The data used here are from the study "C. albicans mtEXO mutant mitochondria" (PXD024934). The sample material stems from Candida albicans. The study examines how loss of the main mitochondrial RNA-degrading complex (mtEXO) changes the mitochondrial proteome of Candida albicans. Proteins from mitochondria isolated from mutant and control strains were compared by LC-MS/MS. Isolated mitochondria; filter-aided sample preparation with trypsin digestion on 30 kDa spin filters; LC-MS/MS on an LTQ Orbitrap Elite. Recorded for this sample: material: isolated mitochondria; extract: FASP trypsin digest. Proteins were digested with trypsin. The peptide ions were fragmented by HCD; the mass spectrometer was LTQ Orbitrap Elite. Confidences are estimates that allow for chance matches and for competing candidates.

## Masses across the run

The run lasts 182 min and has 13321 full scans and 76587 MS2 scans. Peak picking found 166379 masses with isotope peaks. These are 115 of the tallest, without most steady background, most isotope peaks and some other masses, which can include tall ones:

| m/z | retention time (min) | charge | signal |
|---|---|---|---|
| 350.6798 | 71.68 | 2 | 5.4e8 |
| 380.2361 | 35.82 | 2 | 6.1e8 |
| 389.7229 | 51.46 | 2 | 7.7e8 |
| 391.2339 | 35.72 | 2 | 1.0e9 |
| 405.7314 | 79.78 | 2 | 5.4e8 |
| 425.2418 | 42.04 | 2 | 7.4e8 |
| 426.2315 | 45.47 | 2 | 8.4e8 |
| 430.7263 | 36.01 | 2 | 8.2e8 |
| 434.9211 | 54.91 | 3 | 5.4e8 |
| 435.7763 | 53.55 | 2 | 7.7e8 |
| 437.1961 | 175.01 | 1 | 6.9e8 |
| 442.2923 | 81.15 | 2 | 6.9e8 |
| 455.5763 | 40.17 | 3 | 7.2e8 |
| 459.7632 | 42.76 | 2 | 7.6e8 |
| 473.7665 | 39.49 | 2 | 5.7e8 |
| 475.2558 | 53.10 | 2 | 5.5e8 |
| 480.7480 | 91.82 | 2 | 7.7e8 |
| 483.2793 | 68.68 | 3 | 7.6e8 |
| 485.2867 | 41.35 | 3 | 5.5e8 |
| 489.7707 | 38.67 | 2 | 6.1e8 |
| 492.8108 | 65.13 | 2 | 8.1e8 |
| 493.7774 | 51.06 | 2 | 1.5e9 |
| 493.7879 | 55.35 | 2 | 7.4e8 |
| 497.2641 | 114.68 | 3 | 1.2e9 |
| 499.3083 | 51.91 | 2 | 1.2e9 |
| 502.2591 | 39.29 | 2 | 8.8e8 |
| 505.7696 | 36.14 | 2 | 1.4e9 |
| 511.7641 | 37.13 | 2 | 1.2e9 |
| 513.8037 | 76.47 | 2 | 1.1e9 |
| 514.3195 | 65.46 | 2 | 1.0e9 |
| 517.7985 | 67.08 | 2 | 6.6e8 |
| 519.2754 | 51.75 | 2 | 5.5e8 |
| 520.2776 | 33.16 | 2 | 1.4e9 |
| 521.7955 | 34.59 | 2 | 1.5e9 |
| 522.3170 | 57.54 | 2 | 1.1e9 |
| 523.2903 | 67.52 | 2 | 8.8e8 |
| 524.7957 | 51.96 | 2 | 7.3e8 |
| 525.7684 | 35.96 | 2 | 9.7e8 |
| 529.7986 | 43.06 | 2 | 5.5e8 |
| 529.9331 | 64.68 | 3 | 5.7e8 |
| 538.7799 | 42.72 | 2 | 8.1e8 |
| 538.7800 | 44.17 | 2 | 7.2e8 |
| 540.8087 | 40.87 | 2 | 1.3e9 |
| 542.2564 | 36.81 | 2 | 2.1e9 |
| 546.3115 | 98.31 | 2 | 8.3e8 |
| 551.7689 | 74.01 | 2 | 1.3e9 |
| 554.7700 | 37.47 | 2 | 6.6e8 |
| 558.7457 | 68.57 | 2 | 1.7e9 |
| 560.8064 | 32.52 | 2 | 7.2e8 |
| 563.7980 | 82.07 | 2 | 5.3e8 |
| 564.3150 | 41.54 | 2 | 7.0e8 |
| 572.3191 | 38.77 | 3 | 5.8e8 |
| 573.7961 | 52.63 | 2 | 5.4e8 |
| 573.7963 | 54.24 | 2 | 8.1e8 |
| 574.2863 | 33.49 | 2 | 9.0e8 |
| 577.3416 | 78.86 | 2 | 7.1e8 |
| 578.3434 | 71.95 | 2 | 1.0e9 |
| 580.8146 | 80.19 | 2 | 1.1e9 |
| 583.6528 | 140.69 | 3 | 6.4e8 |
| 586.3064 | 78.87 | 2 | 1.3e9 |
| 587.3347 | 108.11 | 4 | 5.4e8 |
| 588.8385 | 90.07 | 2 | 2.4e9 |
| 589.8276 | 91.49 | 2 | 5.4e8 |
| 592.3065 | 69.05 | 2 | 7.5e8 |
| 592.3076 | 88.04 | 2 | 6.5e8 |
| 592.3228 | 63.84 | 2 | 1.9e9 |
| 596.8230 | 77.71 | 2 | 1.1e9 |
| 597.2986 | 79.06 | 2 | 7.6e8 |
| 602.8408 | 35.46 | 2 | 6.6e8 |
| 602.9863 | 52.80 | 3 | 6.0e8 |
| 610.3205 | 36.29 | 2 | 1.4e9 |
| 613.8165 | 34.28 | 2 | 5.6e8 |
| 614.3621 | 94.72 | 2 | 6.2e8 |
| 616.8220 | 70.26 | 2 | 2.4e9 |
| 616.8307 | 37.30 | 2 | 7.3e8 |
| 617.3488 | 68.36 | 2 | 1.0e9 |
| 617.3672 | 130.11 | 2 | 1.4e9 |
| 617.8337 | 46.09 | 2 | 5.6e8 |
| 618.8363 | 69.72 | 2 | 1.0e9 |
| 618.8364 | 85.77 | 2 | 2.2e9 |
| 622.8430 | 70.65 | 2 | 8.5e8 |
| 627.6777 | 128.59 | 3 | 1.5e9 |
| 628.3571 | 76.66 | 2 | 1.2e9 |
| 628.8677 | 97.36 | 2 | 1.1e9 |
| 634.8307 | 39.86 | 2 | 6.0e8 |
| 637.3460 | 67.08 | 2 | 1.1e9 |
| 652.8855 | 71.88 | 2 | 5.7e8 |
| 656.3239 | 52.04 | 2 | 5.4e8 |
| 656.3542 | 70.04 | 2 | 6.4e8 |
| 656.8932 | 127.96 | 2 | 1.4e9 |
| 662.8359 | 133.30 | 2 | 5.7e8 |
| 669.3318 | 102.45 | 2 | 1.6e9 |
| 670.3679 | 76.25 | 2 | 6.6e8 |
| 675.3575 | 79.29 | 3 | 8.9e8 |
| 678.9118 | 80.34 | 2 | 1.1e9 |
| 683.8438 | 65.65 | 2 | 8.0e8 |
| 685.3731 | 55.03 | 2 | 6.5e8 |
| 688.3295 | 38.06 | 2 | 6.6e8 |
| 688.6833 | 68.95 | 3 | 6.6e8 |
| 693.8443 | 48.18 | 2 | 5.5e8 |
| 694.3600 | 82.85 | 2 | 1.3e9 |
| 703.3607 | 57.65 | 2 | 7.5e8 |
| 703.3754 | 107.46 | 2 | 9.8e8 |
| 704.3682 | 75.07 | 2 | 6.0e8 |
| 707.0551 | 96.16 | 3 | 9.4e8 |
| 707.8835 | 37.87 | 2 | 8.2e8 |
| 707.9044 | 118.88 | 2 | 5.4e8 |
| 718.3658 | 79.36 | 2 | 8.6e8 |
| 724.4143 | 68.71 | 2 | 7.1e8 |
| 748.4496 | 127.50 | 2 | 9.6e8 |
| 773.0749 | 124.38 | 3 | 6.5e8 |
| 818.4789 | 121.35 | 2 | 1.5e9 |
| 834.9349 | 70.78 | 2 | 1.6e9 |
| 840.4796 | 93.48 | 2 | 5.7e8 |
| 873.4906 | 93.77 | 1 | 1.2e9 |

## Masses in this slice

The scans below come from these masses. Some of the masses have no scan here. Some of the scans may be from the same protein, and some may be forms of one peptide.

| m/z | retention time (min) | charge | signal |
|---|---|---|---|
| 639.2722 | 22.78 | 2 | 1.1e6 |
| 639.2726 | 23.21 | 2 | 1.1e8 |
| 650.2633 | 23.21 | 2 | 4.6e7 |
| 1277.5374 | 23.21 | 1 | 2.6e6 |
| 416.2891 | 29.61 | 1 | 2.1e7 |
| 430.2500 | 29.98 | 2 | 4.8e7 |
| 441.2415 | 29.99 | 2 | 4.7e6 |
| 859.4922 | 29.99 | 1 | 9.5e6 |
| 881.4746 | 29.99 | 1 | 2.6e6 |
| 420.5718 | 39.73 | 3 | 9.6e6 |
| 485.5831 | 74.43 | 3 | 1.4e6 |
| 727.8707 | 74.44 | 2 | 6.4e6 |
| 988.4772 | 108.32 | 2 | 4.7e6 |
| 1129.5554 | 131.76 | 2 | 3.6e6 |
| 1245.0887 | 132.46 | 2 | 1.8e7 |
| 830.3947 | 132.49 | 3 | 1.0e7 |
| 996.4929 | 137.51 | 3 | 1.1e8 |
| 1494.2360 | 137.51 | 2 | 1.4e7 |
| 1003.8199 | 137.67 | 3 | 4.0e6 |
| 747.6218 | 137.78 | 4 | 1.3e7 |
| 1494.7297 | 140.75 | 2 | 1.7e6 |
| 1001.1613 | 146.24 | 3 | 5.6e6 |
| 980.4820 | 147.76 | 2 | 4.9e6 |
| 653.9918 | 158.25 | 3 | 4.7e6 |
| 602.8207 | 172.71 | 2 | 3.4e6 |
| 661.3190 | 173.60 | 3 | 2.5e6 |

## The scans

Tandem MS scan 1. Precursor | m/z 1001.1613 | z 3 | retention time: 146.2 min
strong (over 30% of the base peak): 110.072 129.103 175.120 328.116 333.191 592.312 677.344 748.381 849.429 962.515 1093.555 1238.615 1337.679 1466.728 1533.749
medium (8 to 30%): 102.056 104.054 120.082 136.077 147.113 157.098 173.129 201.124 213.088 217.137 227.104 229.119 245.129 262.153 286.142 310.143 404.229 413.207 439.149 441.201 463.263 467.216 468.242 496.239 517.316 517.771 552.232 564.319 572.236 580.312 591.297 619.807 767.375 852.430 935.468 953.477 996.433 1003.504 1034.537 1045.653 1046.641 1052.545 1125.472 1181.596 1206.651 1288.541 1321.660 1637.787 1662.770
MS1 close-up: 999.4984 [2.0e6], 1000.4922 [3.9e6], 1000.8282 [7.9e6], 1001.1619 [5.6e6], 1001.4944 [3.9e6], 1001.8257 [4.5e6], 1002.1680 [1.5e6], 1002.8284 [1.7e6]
Assignment: LSLHEPYTVE(+14.02)GVEPDDLMLTAC(+57.02)LAASR - fair, 65% or LSLHEPYTVEGVE(+14.02)PDDLMLTAC(+57.02)LAASR - speculative, 20% or another sequence or form - speculative, 15%
From: Plasma membrane ATPase 1 (PMA1, P28877), if the peptide is right
Labelled peaks for the leading candidate: 102.056 imm(E), 104.054 imm(M), 110.072 imm(H), 129.103 int GV-28, 136.077 imm(Y), 157.098 int GV, 173.129 a2, 175.120 y1, 201.124 b2, 213.088 int PD, 227.104 int EP, 229.119 int VE, 245.129 y2-17, 262.153 y2, 286.142 int GVE, 328.116 int PDD, 333.191 y3, 404.229 y4, 441.201 int VEPD, 517.316 y5, 580.312 b5, 592.312 b10^2, 677.344 y6, 748.381 y7, 767.375 y14^2, 849.429 y8, 962.515 y9, 1093.555 y10, 1206.651 y11, 1321.660 y12, 1533.749 y14

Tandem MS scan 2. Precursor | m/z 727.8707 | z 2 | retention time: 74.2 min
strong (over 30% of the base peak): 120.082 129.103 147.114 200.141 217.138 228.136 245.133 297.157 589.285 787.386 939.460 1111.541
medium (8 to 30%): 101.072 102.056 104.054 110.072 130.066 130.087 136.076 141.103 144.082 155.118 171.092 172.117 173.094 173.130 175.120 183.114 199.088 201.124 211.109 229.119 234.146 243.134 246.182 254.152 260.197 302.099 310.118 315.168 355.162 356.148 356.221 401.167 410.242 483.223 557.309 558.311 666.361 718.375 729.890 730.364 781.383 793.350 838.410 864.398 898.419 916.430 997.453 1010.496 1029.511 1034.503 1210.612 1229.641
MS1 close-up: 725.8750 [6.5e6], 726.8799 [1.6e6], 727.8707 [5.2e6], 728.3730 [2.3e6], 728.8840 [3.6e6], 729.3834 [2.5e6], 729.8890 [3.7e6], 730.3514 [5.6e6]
Assignment: MIVTATGDSTFVGR - firm, 99%
From: Plasma membrane ATPase 1 (PMA1, P28877)
Labelled peaks: 104.054 imm(M), 120.082 imm(F), 175.120 y1, 217.138 a2, 245.133 b2, 666.361 y6, 781.383 y7, 838.410 y8, 939.460 y9, 1010.496 y10, 1111.541 y11, 1210.612 y12

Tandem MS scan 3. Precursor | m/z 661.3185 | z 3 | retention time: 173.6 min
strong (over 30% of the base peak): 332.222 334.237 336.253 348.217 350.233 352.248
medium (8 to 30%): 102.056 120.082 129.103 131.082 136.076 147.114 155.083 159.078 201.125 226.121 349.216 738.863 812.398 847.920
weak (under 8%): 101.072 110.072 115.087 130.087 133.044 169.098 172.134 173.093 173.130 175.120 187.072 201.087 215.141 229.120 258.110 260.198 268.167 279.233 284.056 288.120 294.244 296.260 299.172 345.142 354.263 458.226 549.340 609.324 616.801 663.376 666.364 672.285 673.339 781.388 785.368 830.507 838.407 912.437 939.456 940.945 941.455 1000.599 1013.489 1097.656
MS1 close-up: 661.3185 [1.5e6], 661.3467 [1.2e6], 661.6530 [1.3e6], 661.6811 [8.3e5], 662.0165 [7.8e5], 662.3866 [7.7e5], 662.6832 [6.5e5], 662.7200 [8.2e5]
Assignment: unknown

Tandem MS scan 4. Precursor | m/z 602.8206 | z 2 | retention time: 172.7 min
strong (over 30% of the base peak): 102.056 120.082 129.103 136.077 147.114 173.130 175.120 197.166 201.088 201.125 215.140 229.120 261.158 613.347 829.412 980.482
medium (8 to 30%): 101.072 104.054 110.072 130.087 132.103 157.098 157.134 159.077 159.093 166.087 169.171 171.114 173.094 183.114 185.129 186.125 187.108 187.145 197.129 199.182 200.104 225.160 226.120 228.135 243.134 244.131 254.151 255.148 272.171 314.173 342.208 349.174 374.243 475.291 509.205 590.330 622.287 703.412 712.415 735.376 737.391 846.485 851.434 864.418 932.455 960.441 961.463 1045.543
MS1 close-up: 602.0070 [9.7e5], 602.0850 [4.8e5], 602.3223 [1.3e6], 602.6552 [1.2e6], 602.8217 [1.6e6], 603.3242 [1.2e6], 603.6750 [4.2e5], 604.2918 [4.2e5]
Assignment: LAGVEILC(+57.02)SDK - good, 90%
From: Plasma membrane ATPase 1 (PMA1, P28877)
Labelled peaks: 102.056 imm(E), 129.103 y1-18, 130.087 y1-17, 147.114 y1, 157.134 a2, 185.129 b2, 244.131 y2-18, 349.174 y3, 509.205 y4, 622.287 y5, 735.376 y6, 864.418 y7

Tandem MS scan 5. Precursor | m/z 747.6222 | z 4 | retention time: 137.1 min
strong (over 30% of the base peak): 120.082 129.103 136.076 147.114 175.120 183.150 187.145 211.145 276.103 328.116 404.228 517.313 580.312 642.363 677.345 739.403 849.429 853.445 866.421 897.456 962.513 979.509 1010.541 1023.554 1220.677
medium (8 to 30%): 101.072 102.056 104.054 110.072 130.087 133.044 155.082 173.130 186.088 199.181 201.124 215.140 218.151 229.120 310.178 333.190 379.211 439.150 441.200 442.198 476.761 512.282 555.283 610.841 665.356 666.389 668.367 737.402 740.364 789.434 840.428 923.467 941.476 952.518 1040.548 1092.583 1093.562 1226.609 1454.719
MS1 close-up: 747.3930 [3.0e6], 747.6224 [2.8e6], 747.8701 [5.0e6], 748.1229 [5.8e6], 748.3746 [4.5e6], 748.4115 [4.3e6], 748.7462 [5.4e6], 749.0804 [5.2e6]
Assignment: LSLHEPYTVEGVEPDDLMLTAC(+57.02)LAASR - firm, 99%
From: Plasma membrane ATPase 1 (PMA1, P28877)
Labelled peaks: 102.056 imm(E), 104.054 imm(M), 110.072 imm(H), 133.044 imm(C(cam)), 136.076 imm(Y), 173.130 a2, 175.120 y1, 201.124 b2, 328.116 int PDD, 333.190 y3, 404.228 y4, 441.200 int VEPD, 517.313 y5, 580.312 b5, 677.345 y6, 840.428 b7, 849.429 y8, 923.467 b8-18, 941.476 b8, 962.513 y9, 1040.548 b9, 1093.562 y10, 1226.609 b11, 1454.719 b13

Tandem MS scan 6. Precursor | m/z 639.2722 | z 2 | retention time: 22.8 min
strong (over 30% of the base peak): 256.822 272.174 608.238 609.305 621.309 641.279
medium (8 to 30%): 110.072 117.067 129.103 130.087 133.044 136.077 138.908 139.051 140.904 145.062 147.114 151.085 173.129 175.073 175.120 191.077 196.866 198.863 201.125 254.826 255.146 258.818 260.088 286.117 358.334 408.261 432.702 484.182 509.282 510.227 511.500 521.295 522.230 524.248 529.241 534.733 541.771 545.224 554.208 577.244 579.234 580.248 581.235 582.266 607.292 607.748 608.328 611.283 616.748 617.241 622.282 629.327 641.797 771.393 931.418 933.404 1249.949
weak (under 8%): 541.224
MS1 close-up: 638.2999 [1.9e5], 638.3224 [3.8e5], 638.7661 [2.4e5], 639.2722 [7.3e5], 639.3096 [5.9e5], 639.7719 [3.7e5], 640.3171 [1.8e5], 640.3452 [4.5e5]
Assignment: SGDSC(+57.02)YSSSTVK - good, 90%
From: Plasma membrane ATPase 1 (PMA1, P28877)
Labelled peaks: 117.067 a2, 129.103 y1-18, 130.087 y1-17, 133.044 imm(C(cam)), 136.077 imm(Y), 145.062 b2, 147.114 y1, 260.088 b3, 521.295 y5, 608.328 y6, 771.393 y7, 931.418 y8

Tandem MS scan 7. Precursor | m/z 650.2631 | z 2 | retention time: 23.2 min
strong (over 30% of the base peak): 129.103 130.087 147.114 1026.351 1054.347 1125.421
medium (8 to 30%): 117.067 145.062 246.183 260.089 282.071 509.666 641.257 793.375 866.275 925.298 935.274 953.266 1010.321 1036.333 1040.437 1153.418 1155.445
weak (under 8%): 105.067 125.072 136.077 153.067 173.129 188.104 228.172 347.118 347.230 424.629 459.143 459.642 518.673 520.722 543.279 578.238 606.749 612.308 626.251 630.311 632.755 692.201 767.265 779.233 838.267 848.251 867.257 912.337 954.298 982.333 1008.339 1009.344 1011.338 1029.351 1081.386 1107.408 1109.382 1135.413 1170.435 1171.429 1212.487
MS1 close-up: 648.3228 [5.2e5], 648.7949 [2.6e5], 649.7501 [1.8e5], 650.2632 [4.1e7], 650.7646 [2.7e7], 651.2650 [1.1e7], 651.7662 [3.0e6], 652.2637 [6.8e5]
Assignment: unassigned

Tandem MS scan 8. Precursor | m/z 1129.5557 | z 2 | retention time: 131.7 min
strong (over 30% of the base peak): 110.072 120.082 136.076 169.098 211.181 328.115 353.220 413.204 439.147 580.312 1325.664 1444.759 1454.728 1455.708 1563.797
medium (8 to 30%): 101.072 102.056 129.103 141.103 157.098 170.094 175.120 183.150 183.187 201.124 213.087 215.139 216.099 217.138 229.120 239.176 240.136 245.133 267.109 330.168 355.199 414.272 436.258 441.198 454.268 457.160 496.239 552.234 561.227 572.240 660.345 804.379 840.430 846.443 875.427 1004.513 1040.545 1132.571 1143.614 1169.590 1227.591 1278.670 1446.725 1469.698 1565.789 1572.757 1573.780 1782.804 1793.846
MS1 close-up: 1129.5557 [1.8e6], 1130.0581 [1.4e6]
Relative to scan 5, the neutral mass is about 729.36 Da lighter. Recurring here: scan 5's b2, b5, b7, b9 and b13.
Assignment: LSLHEPYTVEGVEPDDLMLT - good, 90%
From: Plasma membrane ATPase 1 (PMA1, P28877)
Labelled peaks: 102.056 y1-18, 110.072 imm(H), 136.076 imm(Y), 201.124 b2, 215.139 y2-18, 328.115 int PDD, 330.168 int TVE, 441.198 int VEPD, 457.160 int EPDD, 572.240 int PDDLM, 580.312 b5, 804.379 y7, 840.430 b7, 1040.545 b9, 1169.590 b10, 1454.728 b13

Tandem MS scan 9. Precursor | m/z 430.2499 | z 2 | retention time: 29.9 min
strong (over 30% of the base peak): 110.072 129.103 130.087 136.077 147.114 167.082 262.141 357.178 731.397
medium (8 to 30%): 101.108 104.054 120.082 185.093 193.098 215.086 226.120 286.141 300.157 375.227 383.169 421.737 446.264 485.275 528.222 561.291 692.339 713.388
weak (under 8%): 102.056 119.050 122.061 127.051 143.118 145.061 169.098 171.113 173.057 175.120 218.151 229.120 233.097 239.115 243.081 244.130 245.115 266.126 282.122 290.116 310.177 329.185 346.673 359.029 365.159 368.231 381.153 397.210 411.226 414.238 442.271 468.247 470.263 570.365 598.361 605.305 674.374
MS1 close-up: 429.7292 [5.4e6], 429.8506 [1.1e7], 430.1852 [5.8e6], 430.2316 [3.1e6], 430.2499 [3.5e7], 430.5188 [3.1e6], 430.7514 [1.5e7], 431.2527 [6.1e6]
Assignment: KGLDAIDK - firm, 99%
From: Plasma membrane ATPase 1 (PMA1, P28877)
Labelled peaks: 101.108 a1, 129.103 y1-18, 130.087 y1-17, 147.114 y1, 169.098 b2-17, 244.130 y2-18, 245.115 y2-17, 262.141 y2, 286.141 int GLD, 300.157 int LDA, 357.178 int GLDA, 375.227 y3, 397.210 b4-17, 414.238 b4, 421.737 precursor-17^2, 446.264 y4, 468.247 b5-17, 485.275 b5, 561.291 y5, 570.365 a6, 598.361 b6, 674.374 y6, 713.388 b7, 731.397 y7

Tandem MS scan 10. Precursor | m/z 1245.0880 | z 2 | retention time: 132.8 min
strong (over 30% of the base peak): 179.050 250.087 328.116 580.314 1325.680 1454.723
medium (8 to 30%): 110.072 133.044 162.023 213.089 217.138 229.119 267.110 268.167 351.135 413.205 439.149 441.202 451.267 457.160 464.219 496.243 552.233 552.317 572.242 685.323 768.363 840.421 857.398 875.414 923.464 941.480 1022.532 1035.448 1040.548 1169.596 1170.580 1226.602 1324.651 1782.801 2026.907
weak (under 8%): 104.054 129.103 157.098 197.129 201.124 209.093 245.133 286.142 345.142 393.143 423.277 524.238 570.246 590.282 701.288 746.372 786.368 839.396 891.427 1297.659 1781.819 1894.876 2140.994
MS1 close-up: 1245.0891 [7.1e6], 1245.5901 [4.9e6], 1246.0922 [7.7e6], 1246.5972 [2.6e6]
Compared with scan 8, this peptide measures about 231.06 Da heavier. The peaks in common include scan 8's b2, b5, b7, b9, b10 and b13. Shifted by that mass: that scan's y7 to 1035.448 (y9 here).
Assignment: LSLHEPYTVEGVEPDDLMLTAC(+57.02) - firm, 99%
From: Plasma membrane ATPase 1 (PMA1, P28877)
Labelled peaks: 104.054 imm(M), 110.072 imm(H), 129.103 int GV-28, 133.044 imm(C(cam)), 157.098 int GV, 179.050 y1, 201.124 b2, 213.089 int PD, 217.138 int LM-28, 229.119 int VE, 245.133 int LM, 250.087 y2, 267.110 int HE, 286.142 int VEG, 328.116 int PDD, 351.135 y3, 423.277 a4, 441.202 int VEPD, 451.267 b4, 457.160 int EPDD, 464.219 y4, 552.317 a5, 572.242 int PDDLM, 580.314 b5, 590.282 int PYTVE, 685.323 int PDDLML, 840.421 b7, 891.427 b16^2, 923.464 b8-18, 941.480 b8, 1022.532 b9-18, 1035.448 y9, 1040.548 b9, 1169.596 b10, 1226.602 b11, 1325.680 b12, 1454.723 b13, 1781.819 b16

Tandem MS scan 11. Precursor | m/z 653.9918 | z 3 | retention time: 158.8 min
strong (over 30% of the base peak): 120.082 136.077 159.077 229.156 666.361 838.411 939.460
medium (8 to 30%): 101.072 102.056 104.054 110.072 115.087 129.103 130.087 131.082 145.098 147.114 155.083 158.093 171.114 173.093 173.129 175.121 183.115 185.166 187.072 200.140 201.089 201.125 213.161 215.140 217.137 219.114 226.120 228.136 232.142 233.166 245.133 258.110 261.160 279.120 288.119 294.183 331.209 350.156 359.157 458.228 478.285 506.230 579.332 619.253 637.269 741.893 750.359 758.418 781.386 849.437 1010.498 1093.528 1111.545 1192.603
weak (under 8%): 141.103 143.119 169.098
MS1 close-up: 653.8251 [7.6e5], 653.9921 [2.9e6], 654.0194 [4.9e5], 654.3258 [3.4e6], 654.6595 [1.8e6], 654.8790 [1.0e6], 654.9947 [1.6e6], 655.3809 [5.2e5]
Relative to scan 2, this peptide measures about 505.23 Da heavier. The peaks in common include scan 2's y1, y6, y7, y8, y9, y10 and y11. Moved by the same mass: scan 2's b2 to 750.359 (b7 here).
Assignment: TGEAFMIVTATGDSTFVGR - firm, 99%
From: Plasma membrane ATPase 1 (PMA1, P28877)
Labelled peaks: 102.056 imm(E), 104.054 imm(M), 120.082 imm(F), 131.082 a2, 145.098 int TA-28, 155.083 int TA-18, 158.093 y1-17, 159.077 b2, 173.093 int TA, 173.129 int VT-28, 175.121 y1, 183.115 int VT-18, 185.166 int IV-28, 187.072 int GE, 201.089 int EA, 201.125 int VT, 213.161 int IV, 217.137 int MI-28, 219.114 int AF, 232.142 y2, 245.133 int MI, 258.110 int GEA, 279.120 int FM, 288.119 b3, 331.209 y3, 350.156 int AFM, 359.157 b4, 478.285 y4, 506.230 b5, 579.332 y5, 619.253 b6-18, 637.269 b6, 666.361 y6, 750.359 b7, 781.386 y7, 838.411 y8, 849.437 b8, 939.460 y9, 1010.498 y10, 1093.528 y11-18, 1111.545 y11, 1192.603 y12-18

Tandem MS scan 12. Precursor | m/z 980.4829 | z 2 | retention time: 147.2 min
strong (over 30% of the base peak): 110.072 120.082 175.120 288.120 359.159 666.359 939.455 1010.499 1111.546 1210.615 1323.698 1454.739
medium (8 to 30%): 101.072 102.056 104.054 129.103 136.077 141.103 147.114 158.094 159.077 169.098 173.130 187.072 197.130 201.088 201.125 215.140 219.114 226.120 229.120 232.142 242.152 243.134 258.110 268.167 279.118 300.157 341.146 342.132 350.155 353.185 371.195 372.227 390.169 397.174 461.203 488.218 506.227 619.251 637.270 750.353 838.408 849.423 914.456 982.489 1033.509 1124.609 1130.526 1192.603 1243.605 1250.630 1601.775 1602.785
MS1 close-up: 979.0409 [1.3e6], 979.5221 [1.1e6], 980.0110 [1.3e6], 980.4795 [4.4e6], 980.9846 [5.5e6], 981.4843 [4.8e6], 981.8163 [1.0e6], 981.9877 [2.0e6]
Same neutral mass as scan 11, at another charge, but 12 min earlier. The peaks in common include that scan's b8, y1, y2, y6, y8, y9, y10 and y11.
Assignment: TGEAFMIVTATGDSTFVGR - firm, 99%
From: Plasma membrane ATPase 1 (PMA1, P28877)
Labelled peaks: 102.056 imm(E), 104.054 imm(M), 120.082 imm(F), 158.094 y1-17, 159.077 b2, 173.130 int VT-28, 175.120 y1, 187.072 int GE, 201.088 int EA, 201.125 int VT, 219.114 int AF, 232.142 y2, 258.110 int GEA, 279.118 int FM, 288.120 b3, 341.146 b4-18, 350.155 int AFM, 359.159 b4, 488.218 b5-18, 506.227 b5, 637.270 b6, 666.359 y6, 750.353 b7, 838.408 y8, 849.423 b8, 939.455 y9, 1010.499 y10, 1111.546 y11, 1192.603 y12-18, 1210.615 y12, 1323.698 y13, 1454.739 y14

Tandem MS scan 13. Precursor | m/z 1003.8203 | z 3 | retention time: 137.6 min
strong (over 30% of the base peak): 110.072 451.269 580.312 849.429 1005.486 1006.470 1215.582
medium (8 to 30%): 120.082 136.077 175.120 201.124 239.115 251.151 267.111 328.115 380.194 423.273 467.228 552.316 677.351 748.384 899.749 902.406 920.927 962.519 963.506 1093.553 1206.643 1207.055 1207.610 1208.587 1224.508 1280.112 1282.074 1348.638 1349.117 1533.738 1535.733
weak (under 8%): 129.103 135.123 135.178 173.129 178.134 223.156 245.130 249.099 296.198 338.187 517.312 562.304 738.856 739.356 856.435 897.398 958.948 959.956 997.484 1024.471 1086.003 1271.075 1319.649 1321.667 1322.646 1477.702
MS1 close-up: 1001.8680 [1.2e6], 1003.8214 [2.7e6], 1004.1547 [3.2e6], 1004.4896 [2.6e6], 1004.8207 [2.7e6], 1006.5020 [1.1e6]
Relative to scan 5, this peptide measures about 21.98 Da heavier. The peaks in common include scan 5's b2, b5, y1, y5, y8, y9 and y10.
Assignment: LSLHEPYTVEGVEPDDLMLTAC(+57.02)LAASR, carrying a sodium ion in place of a proton (+21.982 Da) at an undetermined site - good, 90%
From: Plasma membrane ATPase 1 (PMA1, P28877)
Labelled peaks: 110.072 imm(H), 136.077 imm(Y), 173.129 a2, 175.120 y1, 201.124 b2, 223.156 int LH-28, 239.115 int HE-28, 249.099 int HE-18, 251.151 int LH, 267.111 int HE, 296.198 b3-18, 328.115 int PDD, 338.187 int SLH, 380.194 int LHE, 423.273 a4, 451.269 b4, 467.228 int SLHE, 517.312 y5, 552.316 a5, 562.304 b5-18, 580.312 b5, 677.351 b6, 738.856 b13^2, 739.356 b13^2 M+1, 748.384 y7, 849.429 y8, 902.406 b16^2, 920.927 y17^2, 958.948 b17^2, 962.519 y9, 1024.471 b18^2, 1093.553 y10, 1206.643 y11, 1207.055 y22-17^2, 1208.587 b11-18, 1215.582 y22^2, 1271.075 y23-18^2, 1280.112 y23^2, 1321.667 y12, 1348.638 y24^2, 1533.738 y14

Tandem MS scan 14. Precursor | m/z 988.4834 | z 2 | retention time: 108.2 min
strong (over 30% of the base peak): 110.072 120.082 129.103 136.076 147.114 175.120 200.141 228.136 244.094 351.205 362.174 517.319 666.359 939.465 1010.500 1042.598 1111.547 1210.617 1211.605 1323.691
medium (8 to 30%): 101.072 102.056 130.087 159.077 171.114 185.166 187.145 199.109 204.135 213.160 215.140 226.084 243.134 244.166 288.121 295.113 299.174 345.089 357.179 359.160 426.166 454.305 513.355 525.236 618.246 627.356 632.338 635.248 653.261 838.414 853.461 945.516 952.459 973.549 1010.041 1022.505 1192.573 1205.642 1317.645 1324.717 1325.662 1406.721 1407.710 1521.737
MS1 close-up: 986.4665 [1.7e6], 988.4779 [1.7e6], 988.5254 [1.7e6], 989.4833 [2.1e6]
Against scan 11, this peptide measures about 16.00 Da heavier. The peaks in common include that scan's b3, b4, y1, y6, y8, y9, y10 and y11. Shifted by that mass: scan 11's b6 to 653.261.
Assignment: TGEAFM(+15.99)IVTATGDSTFVGR - firm, 99%
From: Plasma membrane ATPase 1 (PMA1, P28877)
Labelled peaks: 102.056 imm(E), 120.082 imm(F), 159.077 b2, 175.120 y1, 288.121 b3, 359.160 b4, 635.248 b6-18, 653.261 b6, 666.359 y6, 838.414 y8, 939.465 y9, 1010.500 y10, 1111.547 y11, 1210.617 y12, 1323.691 y13

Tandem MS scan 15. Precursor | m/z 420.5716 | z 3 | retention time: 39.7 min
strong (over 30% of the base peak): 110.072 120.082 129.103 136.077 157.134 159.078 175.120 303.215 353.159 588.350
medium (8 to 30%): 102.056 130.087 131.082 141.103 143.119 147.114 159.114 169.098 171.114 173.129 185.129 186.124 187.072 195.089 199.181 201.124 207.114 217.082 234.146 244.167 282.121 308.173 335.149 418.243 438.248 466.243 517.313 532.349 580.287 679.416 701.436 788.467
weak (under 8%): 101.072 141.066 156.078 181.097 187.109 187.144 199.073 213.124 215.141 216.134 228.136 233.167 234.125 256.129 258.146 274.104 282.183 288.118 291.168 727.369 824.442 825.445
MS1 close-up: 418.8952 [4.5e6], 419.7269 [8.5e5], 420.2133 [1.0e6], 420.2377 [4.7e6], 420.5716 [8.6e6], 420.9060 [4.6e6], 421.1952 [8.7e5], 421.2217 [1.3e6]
Assignment: AITGESLAVDKR - firm, 99%
From: Plasma membrane ATPase 1 (PMA1, P28877)
Labelled peaks: 102.056 imm(E), 157.134 a2, 175.120 y1, 185.129 b2, 274.104 int GES, 288.118 int TGE, 303.215 y2, 418.243 y3, 517.313 y4, 588.350 y5, 701.436 y6, 788.467 y7

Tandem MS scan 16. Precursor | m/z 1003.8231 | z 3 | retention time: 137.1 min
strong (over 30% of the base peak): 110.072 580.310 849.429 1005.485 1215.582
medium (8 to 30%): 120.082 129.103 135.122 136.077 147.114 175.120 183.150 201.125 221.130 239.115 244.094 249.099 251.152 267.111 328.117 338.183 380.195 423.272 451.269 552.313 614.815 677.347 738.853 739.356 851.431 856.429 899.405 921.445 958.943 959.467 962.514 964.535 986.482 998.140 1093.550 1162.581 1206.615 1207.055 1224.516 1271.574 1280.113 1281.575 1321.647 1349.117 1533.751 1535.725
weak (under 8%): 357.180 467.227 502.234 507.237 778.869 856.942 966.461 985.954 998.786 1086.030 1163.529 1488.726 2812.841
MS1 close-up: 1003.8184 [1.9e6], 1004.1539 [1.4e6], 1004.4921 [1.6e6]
Assignment: LSLHEPYTVEGVEPDDLMLTAC(+57.02)LAASR, carrying a sodium ion in place of a proton (+21.982 Da) at an undetermined site - tentative, 40% or another sequence or form - tentative, 60%
From: Plasma membrane ATPase 1 (PMA1, P28877), if the peptide is right
Labelled peaks: 110.072 imm(H), 136.077 imm(Y), 175.120 y1, 201.125 b2, 239.115 int HE-28, 249.099 int HE-18, 251.152 int LH, 267.111 int HE, 328.117 int PDD, 338.183 int SLH, 380.195 int LHE, 423.272 a4, 451.269 b4, 467.227 int SLHE, 580.310 b5, 677.347 y6, 738.853 b13^2, 739.356 b13^2 M+1, 849.429 y8, 958.943 b17^2, 962.514 y9, 998.140 precursor-17^3, 1093.550 y10, 1206.615 y11, 1207.055 y22-17^2, 1215.582 y22^2, 1271.574 y23-17^2, 1280.113 y23^2, 1321.647 y12, 1533.751 y14

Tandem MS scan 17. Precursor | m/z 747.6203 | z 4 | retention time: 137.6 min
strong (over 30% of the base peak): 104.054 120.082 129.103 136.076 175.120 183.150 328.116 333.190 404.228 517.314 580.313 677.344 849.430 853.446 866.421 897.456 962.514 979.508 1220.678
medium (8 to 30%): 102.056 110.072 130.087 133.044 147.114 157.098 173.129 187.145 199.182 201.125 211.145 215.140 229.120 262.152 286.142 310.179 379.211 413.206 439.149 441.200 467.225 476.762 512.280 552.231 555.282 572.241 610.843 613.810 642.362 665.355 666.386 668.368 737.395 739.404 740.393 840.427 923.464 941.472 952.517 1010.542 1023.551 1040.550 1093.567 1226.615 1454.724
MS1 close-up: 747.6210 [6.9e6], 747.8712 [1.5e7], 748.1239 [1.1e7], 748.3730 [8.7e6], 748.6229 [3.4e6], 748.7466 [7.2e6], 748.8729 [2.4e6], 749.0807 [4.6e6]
The same precursor as scan 5. Recurring here: scan 5's b13, y1, y3, y4, y5, y6, y8 and y9.
Assignment: LSLHEPYTVEGVEPDDLMLTAC(+57.02)LAASR - firm, 99%
From: Plasma membrane ATPase 1 (PMA1, P28877)
Labelled peaks: 102.056 imm(E), 104.054 imm(M), 110.072 imm(H), 129.103 int GV-28, 133.044 imm(C(cam)), 136.076 imm(Y), 157.098 int GV, 173.129 a2, 175.120 y1, 187.145 int LT-28, 201.125 b2, 215.140 int LT, 229.120 int VE, 262.152 y2, 286.142 int VEG, 328.116 int PDD, 333.190 y3, 404.228 y4, 441.200 int VEPD, 467.225 int SLHE, 517.314 y5, 572.241 int PDDLM, 580.313 b5, 613.810 b11^2, 677.344 y6, 840.427 b7, 849.430 y8, 923.464 b8-18, 941.472 b8, 962.514 y9, 1040.550 b9, 1226.615 b11, 1454.724 b13

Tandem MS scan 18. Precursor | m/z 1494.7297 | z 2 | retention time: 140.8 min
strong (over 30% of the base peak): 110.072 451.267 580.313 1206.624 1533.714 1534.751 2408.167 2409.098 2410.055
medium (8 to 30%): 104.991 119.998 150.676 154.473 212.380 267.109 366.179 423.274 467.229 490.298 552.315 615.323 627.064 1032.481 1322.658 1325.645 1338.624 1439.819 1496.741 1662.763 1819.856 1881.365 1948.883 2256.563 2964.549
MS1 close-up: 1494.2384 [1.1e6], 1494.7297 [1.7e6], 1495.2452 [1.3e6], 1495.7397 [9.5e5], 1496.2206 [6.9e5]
Assignment: unassigned

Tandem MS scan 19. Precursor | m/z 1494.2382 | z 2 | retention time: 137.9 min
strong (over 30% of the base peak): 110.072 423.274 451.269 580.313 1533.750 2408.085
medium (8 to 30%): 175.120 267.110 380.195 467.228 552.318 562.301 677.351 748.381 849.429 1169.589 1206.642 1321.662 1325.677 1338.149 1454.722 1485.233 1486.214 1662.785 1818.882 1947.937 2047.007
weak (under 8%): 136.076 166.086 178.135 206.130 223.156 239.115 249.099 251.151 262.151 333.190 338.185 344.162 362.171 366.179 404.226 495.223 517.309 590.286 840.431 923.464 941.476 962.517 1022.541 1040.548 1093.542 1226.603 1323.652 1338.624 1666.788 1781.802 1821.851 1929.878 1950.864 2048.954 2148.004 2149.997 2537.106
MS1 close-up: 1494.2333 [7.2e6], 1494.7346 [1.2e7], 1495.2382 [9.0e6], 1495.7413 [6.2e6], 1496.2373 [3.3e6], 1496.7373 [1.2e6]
Same neutral mass as scan 5, at another charge. Recurring here: scan 5's b13, y1, y3, y4, y5, y8, y9 and y10.
Assignment: LSLHEPYTVEGVEPDDLMLTAC(+57.02)LAASR - firm, 99%
From: Plasma membrane ATPase 1 (PMA1, P28877)
Labelled peaks: 110.072 imm(H), 136.076 imm(Y), 175.120 y1, 223.156 int LH-28, 239.115 int HE-28, 249.099 int HE-18, 251.151 int LH, 262.151 y2, 267.110 int HE, 333.190 y3, 338.185 int SLH, 344.162 int PYT-18, 362.171 int PYT, 380.195 int LHE, 404.226 y4, 423.274 a4, 451.269 b4, 467.228 int SLHE, 517.309 y5, 552.318 a5, 562.301 b5-18, 580.313 b5, 590.286 int PYTVE, 677.351 b6, 748.381 y7, 840.431 b7, 849.429 y8, 923.464 b8-18, 941.476 b8, 962.517 y9, 1022.541 b9-18, 1040.548 b9, 1093.542 y10, 1169.589 b10, 1206.642 y11, 1226.603 b11, 1321.662 y12, 1325.677 b12, 1454.722 b13, 1485.233 precursor-18^2, 1533.750 y14, 1662.785 y15, 1666.788 b15, 1781.802 b16, 1818.882 y17, 1929.878 y18-18, 1947.937 y18, 2047.007 y19, 2148.004 y20

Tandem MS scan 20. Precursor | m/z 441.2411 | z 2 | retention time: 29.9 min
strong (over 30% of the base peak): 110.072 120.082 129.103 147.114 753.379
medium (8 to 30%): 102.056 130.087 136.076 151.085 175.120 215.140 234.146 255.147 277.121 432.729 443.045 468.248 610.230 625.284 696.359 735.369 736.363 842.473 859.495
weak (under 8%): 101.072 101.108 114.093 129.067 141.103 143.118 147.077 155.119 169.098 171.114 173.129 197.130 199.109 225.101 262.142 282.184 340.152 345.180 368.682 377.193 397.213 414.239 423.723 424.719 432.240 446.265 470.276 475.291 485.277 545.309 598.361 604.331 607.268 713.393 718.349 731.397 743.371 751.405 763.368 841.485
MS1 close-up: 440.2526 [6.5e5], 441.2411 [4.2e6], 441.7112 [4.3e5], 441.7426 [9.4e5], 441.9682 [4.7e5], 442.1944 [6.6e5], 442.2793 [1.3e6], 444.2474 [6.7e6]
Compared with scan 9, this peptide measures about 21.98 Da heavier. The peaks in common include that scan's b4, b5, b6 and y1. Moved by the same mass: that scan's b7 to 735.369, y3 to 397.213, y4 to 468.248, y6 to 696.359, y7 to 753.379.
Assignment: KGLDAIDK + a sodium ion in place of a proton (+21.982 Da) (site open) - good, 90%
From: Plasma membrane ATPase 1 (PMA1, P28877)
Labelled peaks: 101.108 a1, 129.103 y1-18, 130.087 y1-17, 147.114 y1, 169.098 b2-17, 199.109 b4-17^2, 282.184 b3-17, 368.682 y7-17^2, 377.193 y7^2, 397.213 y3, 414.239 b4, 432.240 precursor-18^2, 432.729 precursor-17^2, 468.248 y4, 485.277 b5, 598.361 b6, 696.359 y6, 718.349 b7-17, 735.369 b7, 736.363 y7-17, 753.379 y7

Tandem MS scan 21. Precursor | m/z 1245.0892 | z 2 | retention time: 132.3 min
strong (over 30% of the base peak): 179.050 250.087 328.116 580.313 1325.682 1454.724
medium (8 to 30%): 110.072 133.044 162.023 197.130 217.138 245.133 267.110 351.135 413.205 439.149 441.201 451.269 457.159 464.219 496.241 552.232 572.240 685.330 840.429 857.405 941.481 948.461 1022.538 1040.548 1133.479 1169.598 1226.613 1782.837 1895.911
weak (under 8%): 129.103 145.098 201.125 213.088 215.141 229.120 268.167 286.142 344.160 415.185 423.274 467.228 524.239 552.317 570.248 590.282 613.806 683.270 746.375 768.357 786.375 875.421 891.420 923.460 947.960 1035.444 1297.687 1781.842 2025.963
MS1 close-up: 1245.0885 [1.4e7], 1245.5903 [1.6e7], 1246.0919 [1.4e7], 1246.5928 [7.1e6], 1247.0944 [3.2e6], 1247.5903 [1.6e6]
Same precursor as scan 10. Shared peaks include that scan's b12, b13, b16, b16^2, y1, y2, y3 and y4.
Assignment: LSLHEPYTVEGVEPDDLMLTAC(+57.02) - firm, 99%
From: Plasma membrane ATPase 1 (PMA1, P28877)
Labelled peaks: 110.072 imm(H), 133.044 imm(C(cam)), 179.050 y1, 197.130 int LT-18, 201.125 b2, 213.088 int PD, 215.141 int LT, 217.138 int LM-28, 229.120 int VE, 245.133 int LM, 250.087 y2, 267.110 int HE, 286.142 int VEG, 328.116 int PDD, 351.135 y3, 415.185 int EGVE, 423.274 a4, 441.201 int VEPD, 451.269 b4, 457.159 int EPDD, 464.219 y4, 467.228 int SLHE, 552.317 a5, 572.240 int PDDLM, 580.313 b5, 590.282 int PYTVE, 613.806 b11^2, 685.330 int PDDLML, 840.429 b7, 891.420 b16^2, 923.460 b8-18, 941.481 b8, 947.960 b17^2, 948.461 b17^2 M+1, 1022.538 b9-18, 1040.548 b9, 1169.598 b10, 1226.613 b11, 1297.687 a12, 1325.682 b12, 1454.724 b13, 1781.842 b16, 1782.837 b16 M+1, 2025.963 b18

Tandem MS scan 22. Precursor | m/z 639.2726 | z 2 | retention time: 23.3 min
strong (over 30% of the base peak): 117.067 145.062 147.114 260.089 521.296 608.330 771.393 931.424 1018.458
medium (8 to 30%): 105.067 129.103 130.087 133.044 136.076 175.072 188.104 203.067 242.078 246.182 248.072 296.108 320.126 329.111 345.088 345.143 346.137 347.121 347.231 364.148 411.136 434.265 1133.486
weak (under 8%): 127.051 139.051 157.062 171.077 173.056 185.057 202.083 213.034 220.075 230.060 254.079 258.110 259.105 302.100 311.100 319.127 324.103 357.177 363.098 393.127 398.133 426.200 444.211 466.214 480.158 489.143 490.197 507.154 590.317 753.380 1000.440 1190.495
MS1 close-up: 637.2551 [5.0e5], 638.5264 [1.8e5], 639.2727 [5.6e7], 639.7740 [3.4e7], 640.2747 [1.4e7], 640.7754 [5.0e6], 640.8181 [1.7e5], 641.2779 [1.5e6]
Same precursor as scan 6. Recurring here: scan 6's b2, b3, y1, y5, y6, y7 and y8.
Assignment: SGDSC(+57.02)YSSSTVK - firm, 99%
From: Plasma membrane ATPase 1 (PMA1, P28877)
Labelled peaks: 117.067 a2, 127.051 b2-18, 129.103 y1-18, 130.087 y1-17, 133.044 imm(C(cam)), 136.076 imm(Y), 145.062 b2, 147.114 y1, 157.062 int SS-18, 173.056 int GD, 175.072 int SS, 185.057 int DS-18, 203.067 int DS, 220.075 int SC(+57.02)-28, 230.060 int SC(+57.02)-18, 242.078 b3-18, 246.182 y2, 248.072 int SC(+57.02), 260.089 b3, 296.108 int C(+57.02)Y-28, 319.127 a4, 324.103 int C(+57.02)Y, 329.111 b4-18, 345.088 int DSC(+57.02)-18, 347.121 b4, 347.231 y3, 363.098 int DSC(+57.02), 393.127 int SC(+57.02)Y-18, 411.136 int SC(+57.02)Y, 434.265 y4, 466.214 y8^2, 489.143 b5-18, 507.154 b5, 521.296 y5, 590.317 y6-18, 608.330 y6, 753.380 y7-18, 771.393 y7, 931.424 y8, 1000.440 y9-18, 1018.458 y9, 1133.486 y10, 1190.495 y11

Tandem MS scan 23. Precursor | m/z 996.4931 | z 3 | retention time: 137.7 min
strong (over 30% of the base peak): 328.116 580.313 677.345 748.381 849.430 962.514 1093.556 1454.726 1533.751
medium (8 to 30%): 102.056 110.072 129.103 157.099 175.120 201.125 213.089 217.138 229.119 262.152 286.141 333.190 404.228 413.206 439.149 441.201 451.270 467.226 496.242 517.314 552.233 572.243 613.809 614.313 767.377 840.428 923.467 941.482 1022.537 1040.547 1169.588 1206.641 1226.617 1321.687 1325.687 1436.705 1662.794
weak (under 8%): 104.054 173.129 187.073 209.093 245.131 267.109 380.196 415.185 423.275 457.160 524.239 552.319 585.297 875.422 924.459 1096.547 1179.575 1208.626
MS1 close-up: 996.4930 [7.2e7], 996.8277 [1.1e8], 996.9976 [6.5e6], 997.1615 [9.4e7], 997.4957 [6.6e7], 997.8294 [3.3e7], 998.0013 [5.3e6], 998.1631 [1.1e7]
Same neutral mass as scan 5, at another charge. Recurring here: scan 5's y1, y3, y4, y5, y6, y8, y9 and y10.
Assignment: LSLHEPYTVEGVEPDDLMLTAC(+57.02)LAASR - firm, 99%
From: Plasma membrane ATPase 1 (PMA1, P28877)
Labelled peaks: 102.056 imm(E), 104.054 imm(M), 110.072 imm(H), 129.103 int GV-28, 157.099 int GV, 173.129 a2, 175.120 y1, 187.073 int EG, 201.125 b2, 213.089 int PD, 229.119 int VE, 262.152 y2, 267.109 int HE, 286.141 int VEG, 328.116 int PDD, 333.190 y3, 380.196 int LHE, 404.228 y4, 415.185 int EGVE, 423.275 a4, 441.201 int VEPD, 451.270 b4, 457.160 int EPDD, 467.226 int SLHE, 517.314 y5, 552.319 a5, 572.243 int PDDLM, 580.313 b5, 585.297 b10^2, 613.809 b11^2, 614.313 b11^2 M+1, 677.345 y6, 748.381 y7, 767.377 y14^2, 840.428 b7, 849.430 y8, 923.467 b8-18, 941.482 b8, 962.514 y9, 1022.537 b9-18, 1040.547 b9, 1093.556 y10, 1169.588 b10, 1206.641 y11, 1226.617 b11, 1325.687 b12, 1436.705 y13, 1454.726 b13, 1533.751 y14, 1662.794 y15

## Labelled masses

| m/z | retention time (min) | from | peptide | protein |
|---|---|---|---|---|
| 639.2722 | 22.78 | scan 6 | SGDSC(+57.02)YSSSTVK | PMA1 |
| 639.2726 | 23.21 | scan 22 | SGDSC(+57.02)YSSSTVK | PMA1 |
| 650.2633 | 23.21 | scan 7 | not assigned | - |
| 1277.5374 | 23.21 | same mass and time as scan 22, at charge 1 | SGDSC(+57.02)YSSSTVK | PMA1 |
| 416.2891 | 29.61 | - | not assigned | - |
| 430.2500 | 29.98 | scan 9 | KGLDAIDK | PMA1 |
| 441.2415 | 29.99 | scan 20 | KGLDAIDK + a sodium ion in place of a proton (+21.982 Da) (site open) | PMA1 |
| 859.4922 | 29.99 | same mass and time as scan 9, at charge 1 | KGLDAIDK | PMA1 |
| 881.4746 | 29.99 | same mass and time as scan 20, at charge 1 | KGLDAIDK + a sodium ion in place of a proton (+21.982 Da) (site open) | PMA1 |
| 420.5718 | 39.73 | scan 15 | AITGESLAVDKR | PMA1 |
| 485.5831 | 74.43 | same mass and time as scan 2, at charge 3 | MIVTATGDSTFVGR | PMA1 |
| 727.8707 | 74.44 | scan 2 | MIVTATGDSTFVGR | PMA1 |
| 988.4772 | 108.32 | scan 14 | TGEAFM(+15.99)IVTATGDSTFVGR | PMA1 |
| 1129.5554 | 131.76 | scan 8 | LSLHEPYTVEGVEPDDLMLT | PMA1 |
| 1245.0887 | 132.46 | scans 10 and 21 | LSLHEPYTVEGVEPDDLMLTAC(+57.02) | PMA1 |
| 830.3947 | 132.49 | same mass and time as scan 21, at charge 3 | LSLHEPYTVEGVEPDDLMLTAC(+57.02) | PMA1 |
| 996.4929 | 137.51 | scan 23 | LSLHEPYTVEGVEPDDLMLTAC(+57.02)LAASR | PMA1 |
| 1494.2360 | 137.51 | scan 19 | LSLHEPYTVEGVEPDDLMLTAC(+57.02)LAASR | PMA1 |
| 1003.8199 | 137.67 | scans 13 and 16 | LSLHEPYTVEGVEPDDLMLTAC(+57.02)LAASR with a sodium ion in place of a proton (+21.982 Da); the site is not settled | PMA1 |
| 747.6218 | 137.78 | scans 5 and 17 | LSLHEPYTVEGVEPDDLMLTAC(+57.02)LAASR | PMA1 |
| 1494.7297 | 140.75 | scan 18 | not assigned | - |
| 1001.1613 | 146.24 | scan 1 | LSLHEPYTVE(+14.02)GVEPDDLMLTAC(+57.02)LAASR (uncertain) | PMA1, if the peptide is right |
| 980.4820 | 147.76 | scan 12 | TGEAFMIVTATGDSTFVGR | PMA1 |
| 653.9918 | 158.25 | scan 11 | TGEAFMIVTATGDSTFVGR | PMA1 |
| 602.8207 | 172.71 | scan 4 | LAGVEILC(+57.02)SDK | PMA1 |
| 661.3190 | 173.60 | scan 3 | not assigned | - |

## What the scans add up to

- Scans 2, 4, 5, 6, 8, 9, 10, 11, 12, 13, 14, 15, 17, 19, 20, 21, 22 and 23: 9 peptides of Plasma membrane ATPase 1 (PMA1, P28877). These scans cover residues 206-248, 346-356, 365-391 and 394-401 of its 895 residues. Scans 1 and 16 may belong here too.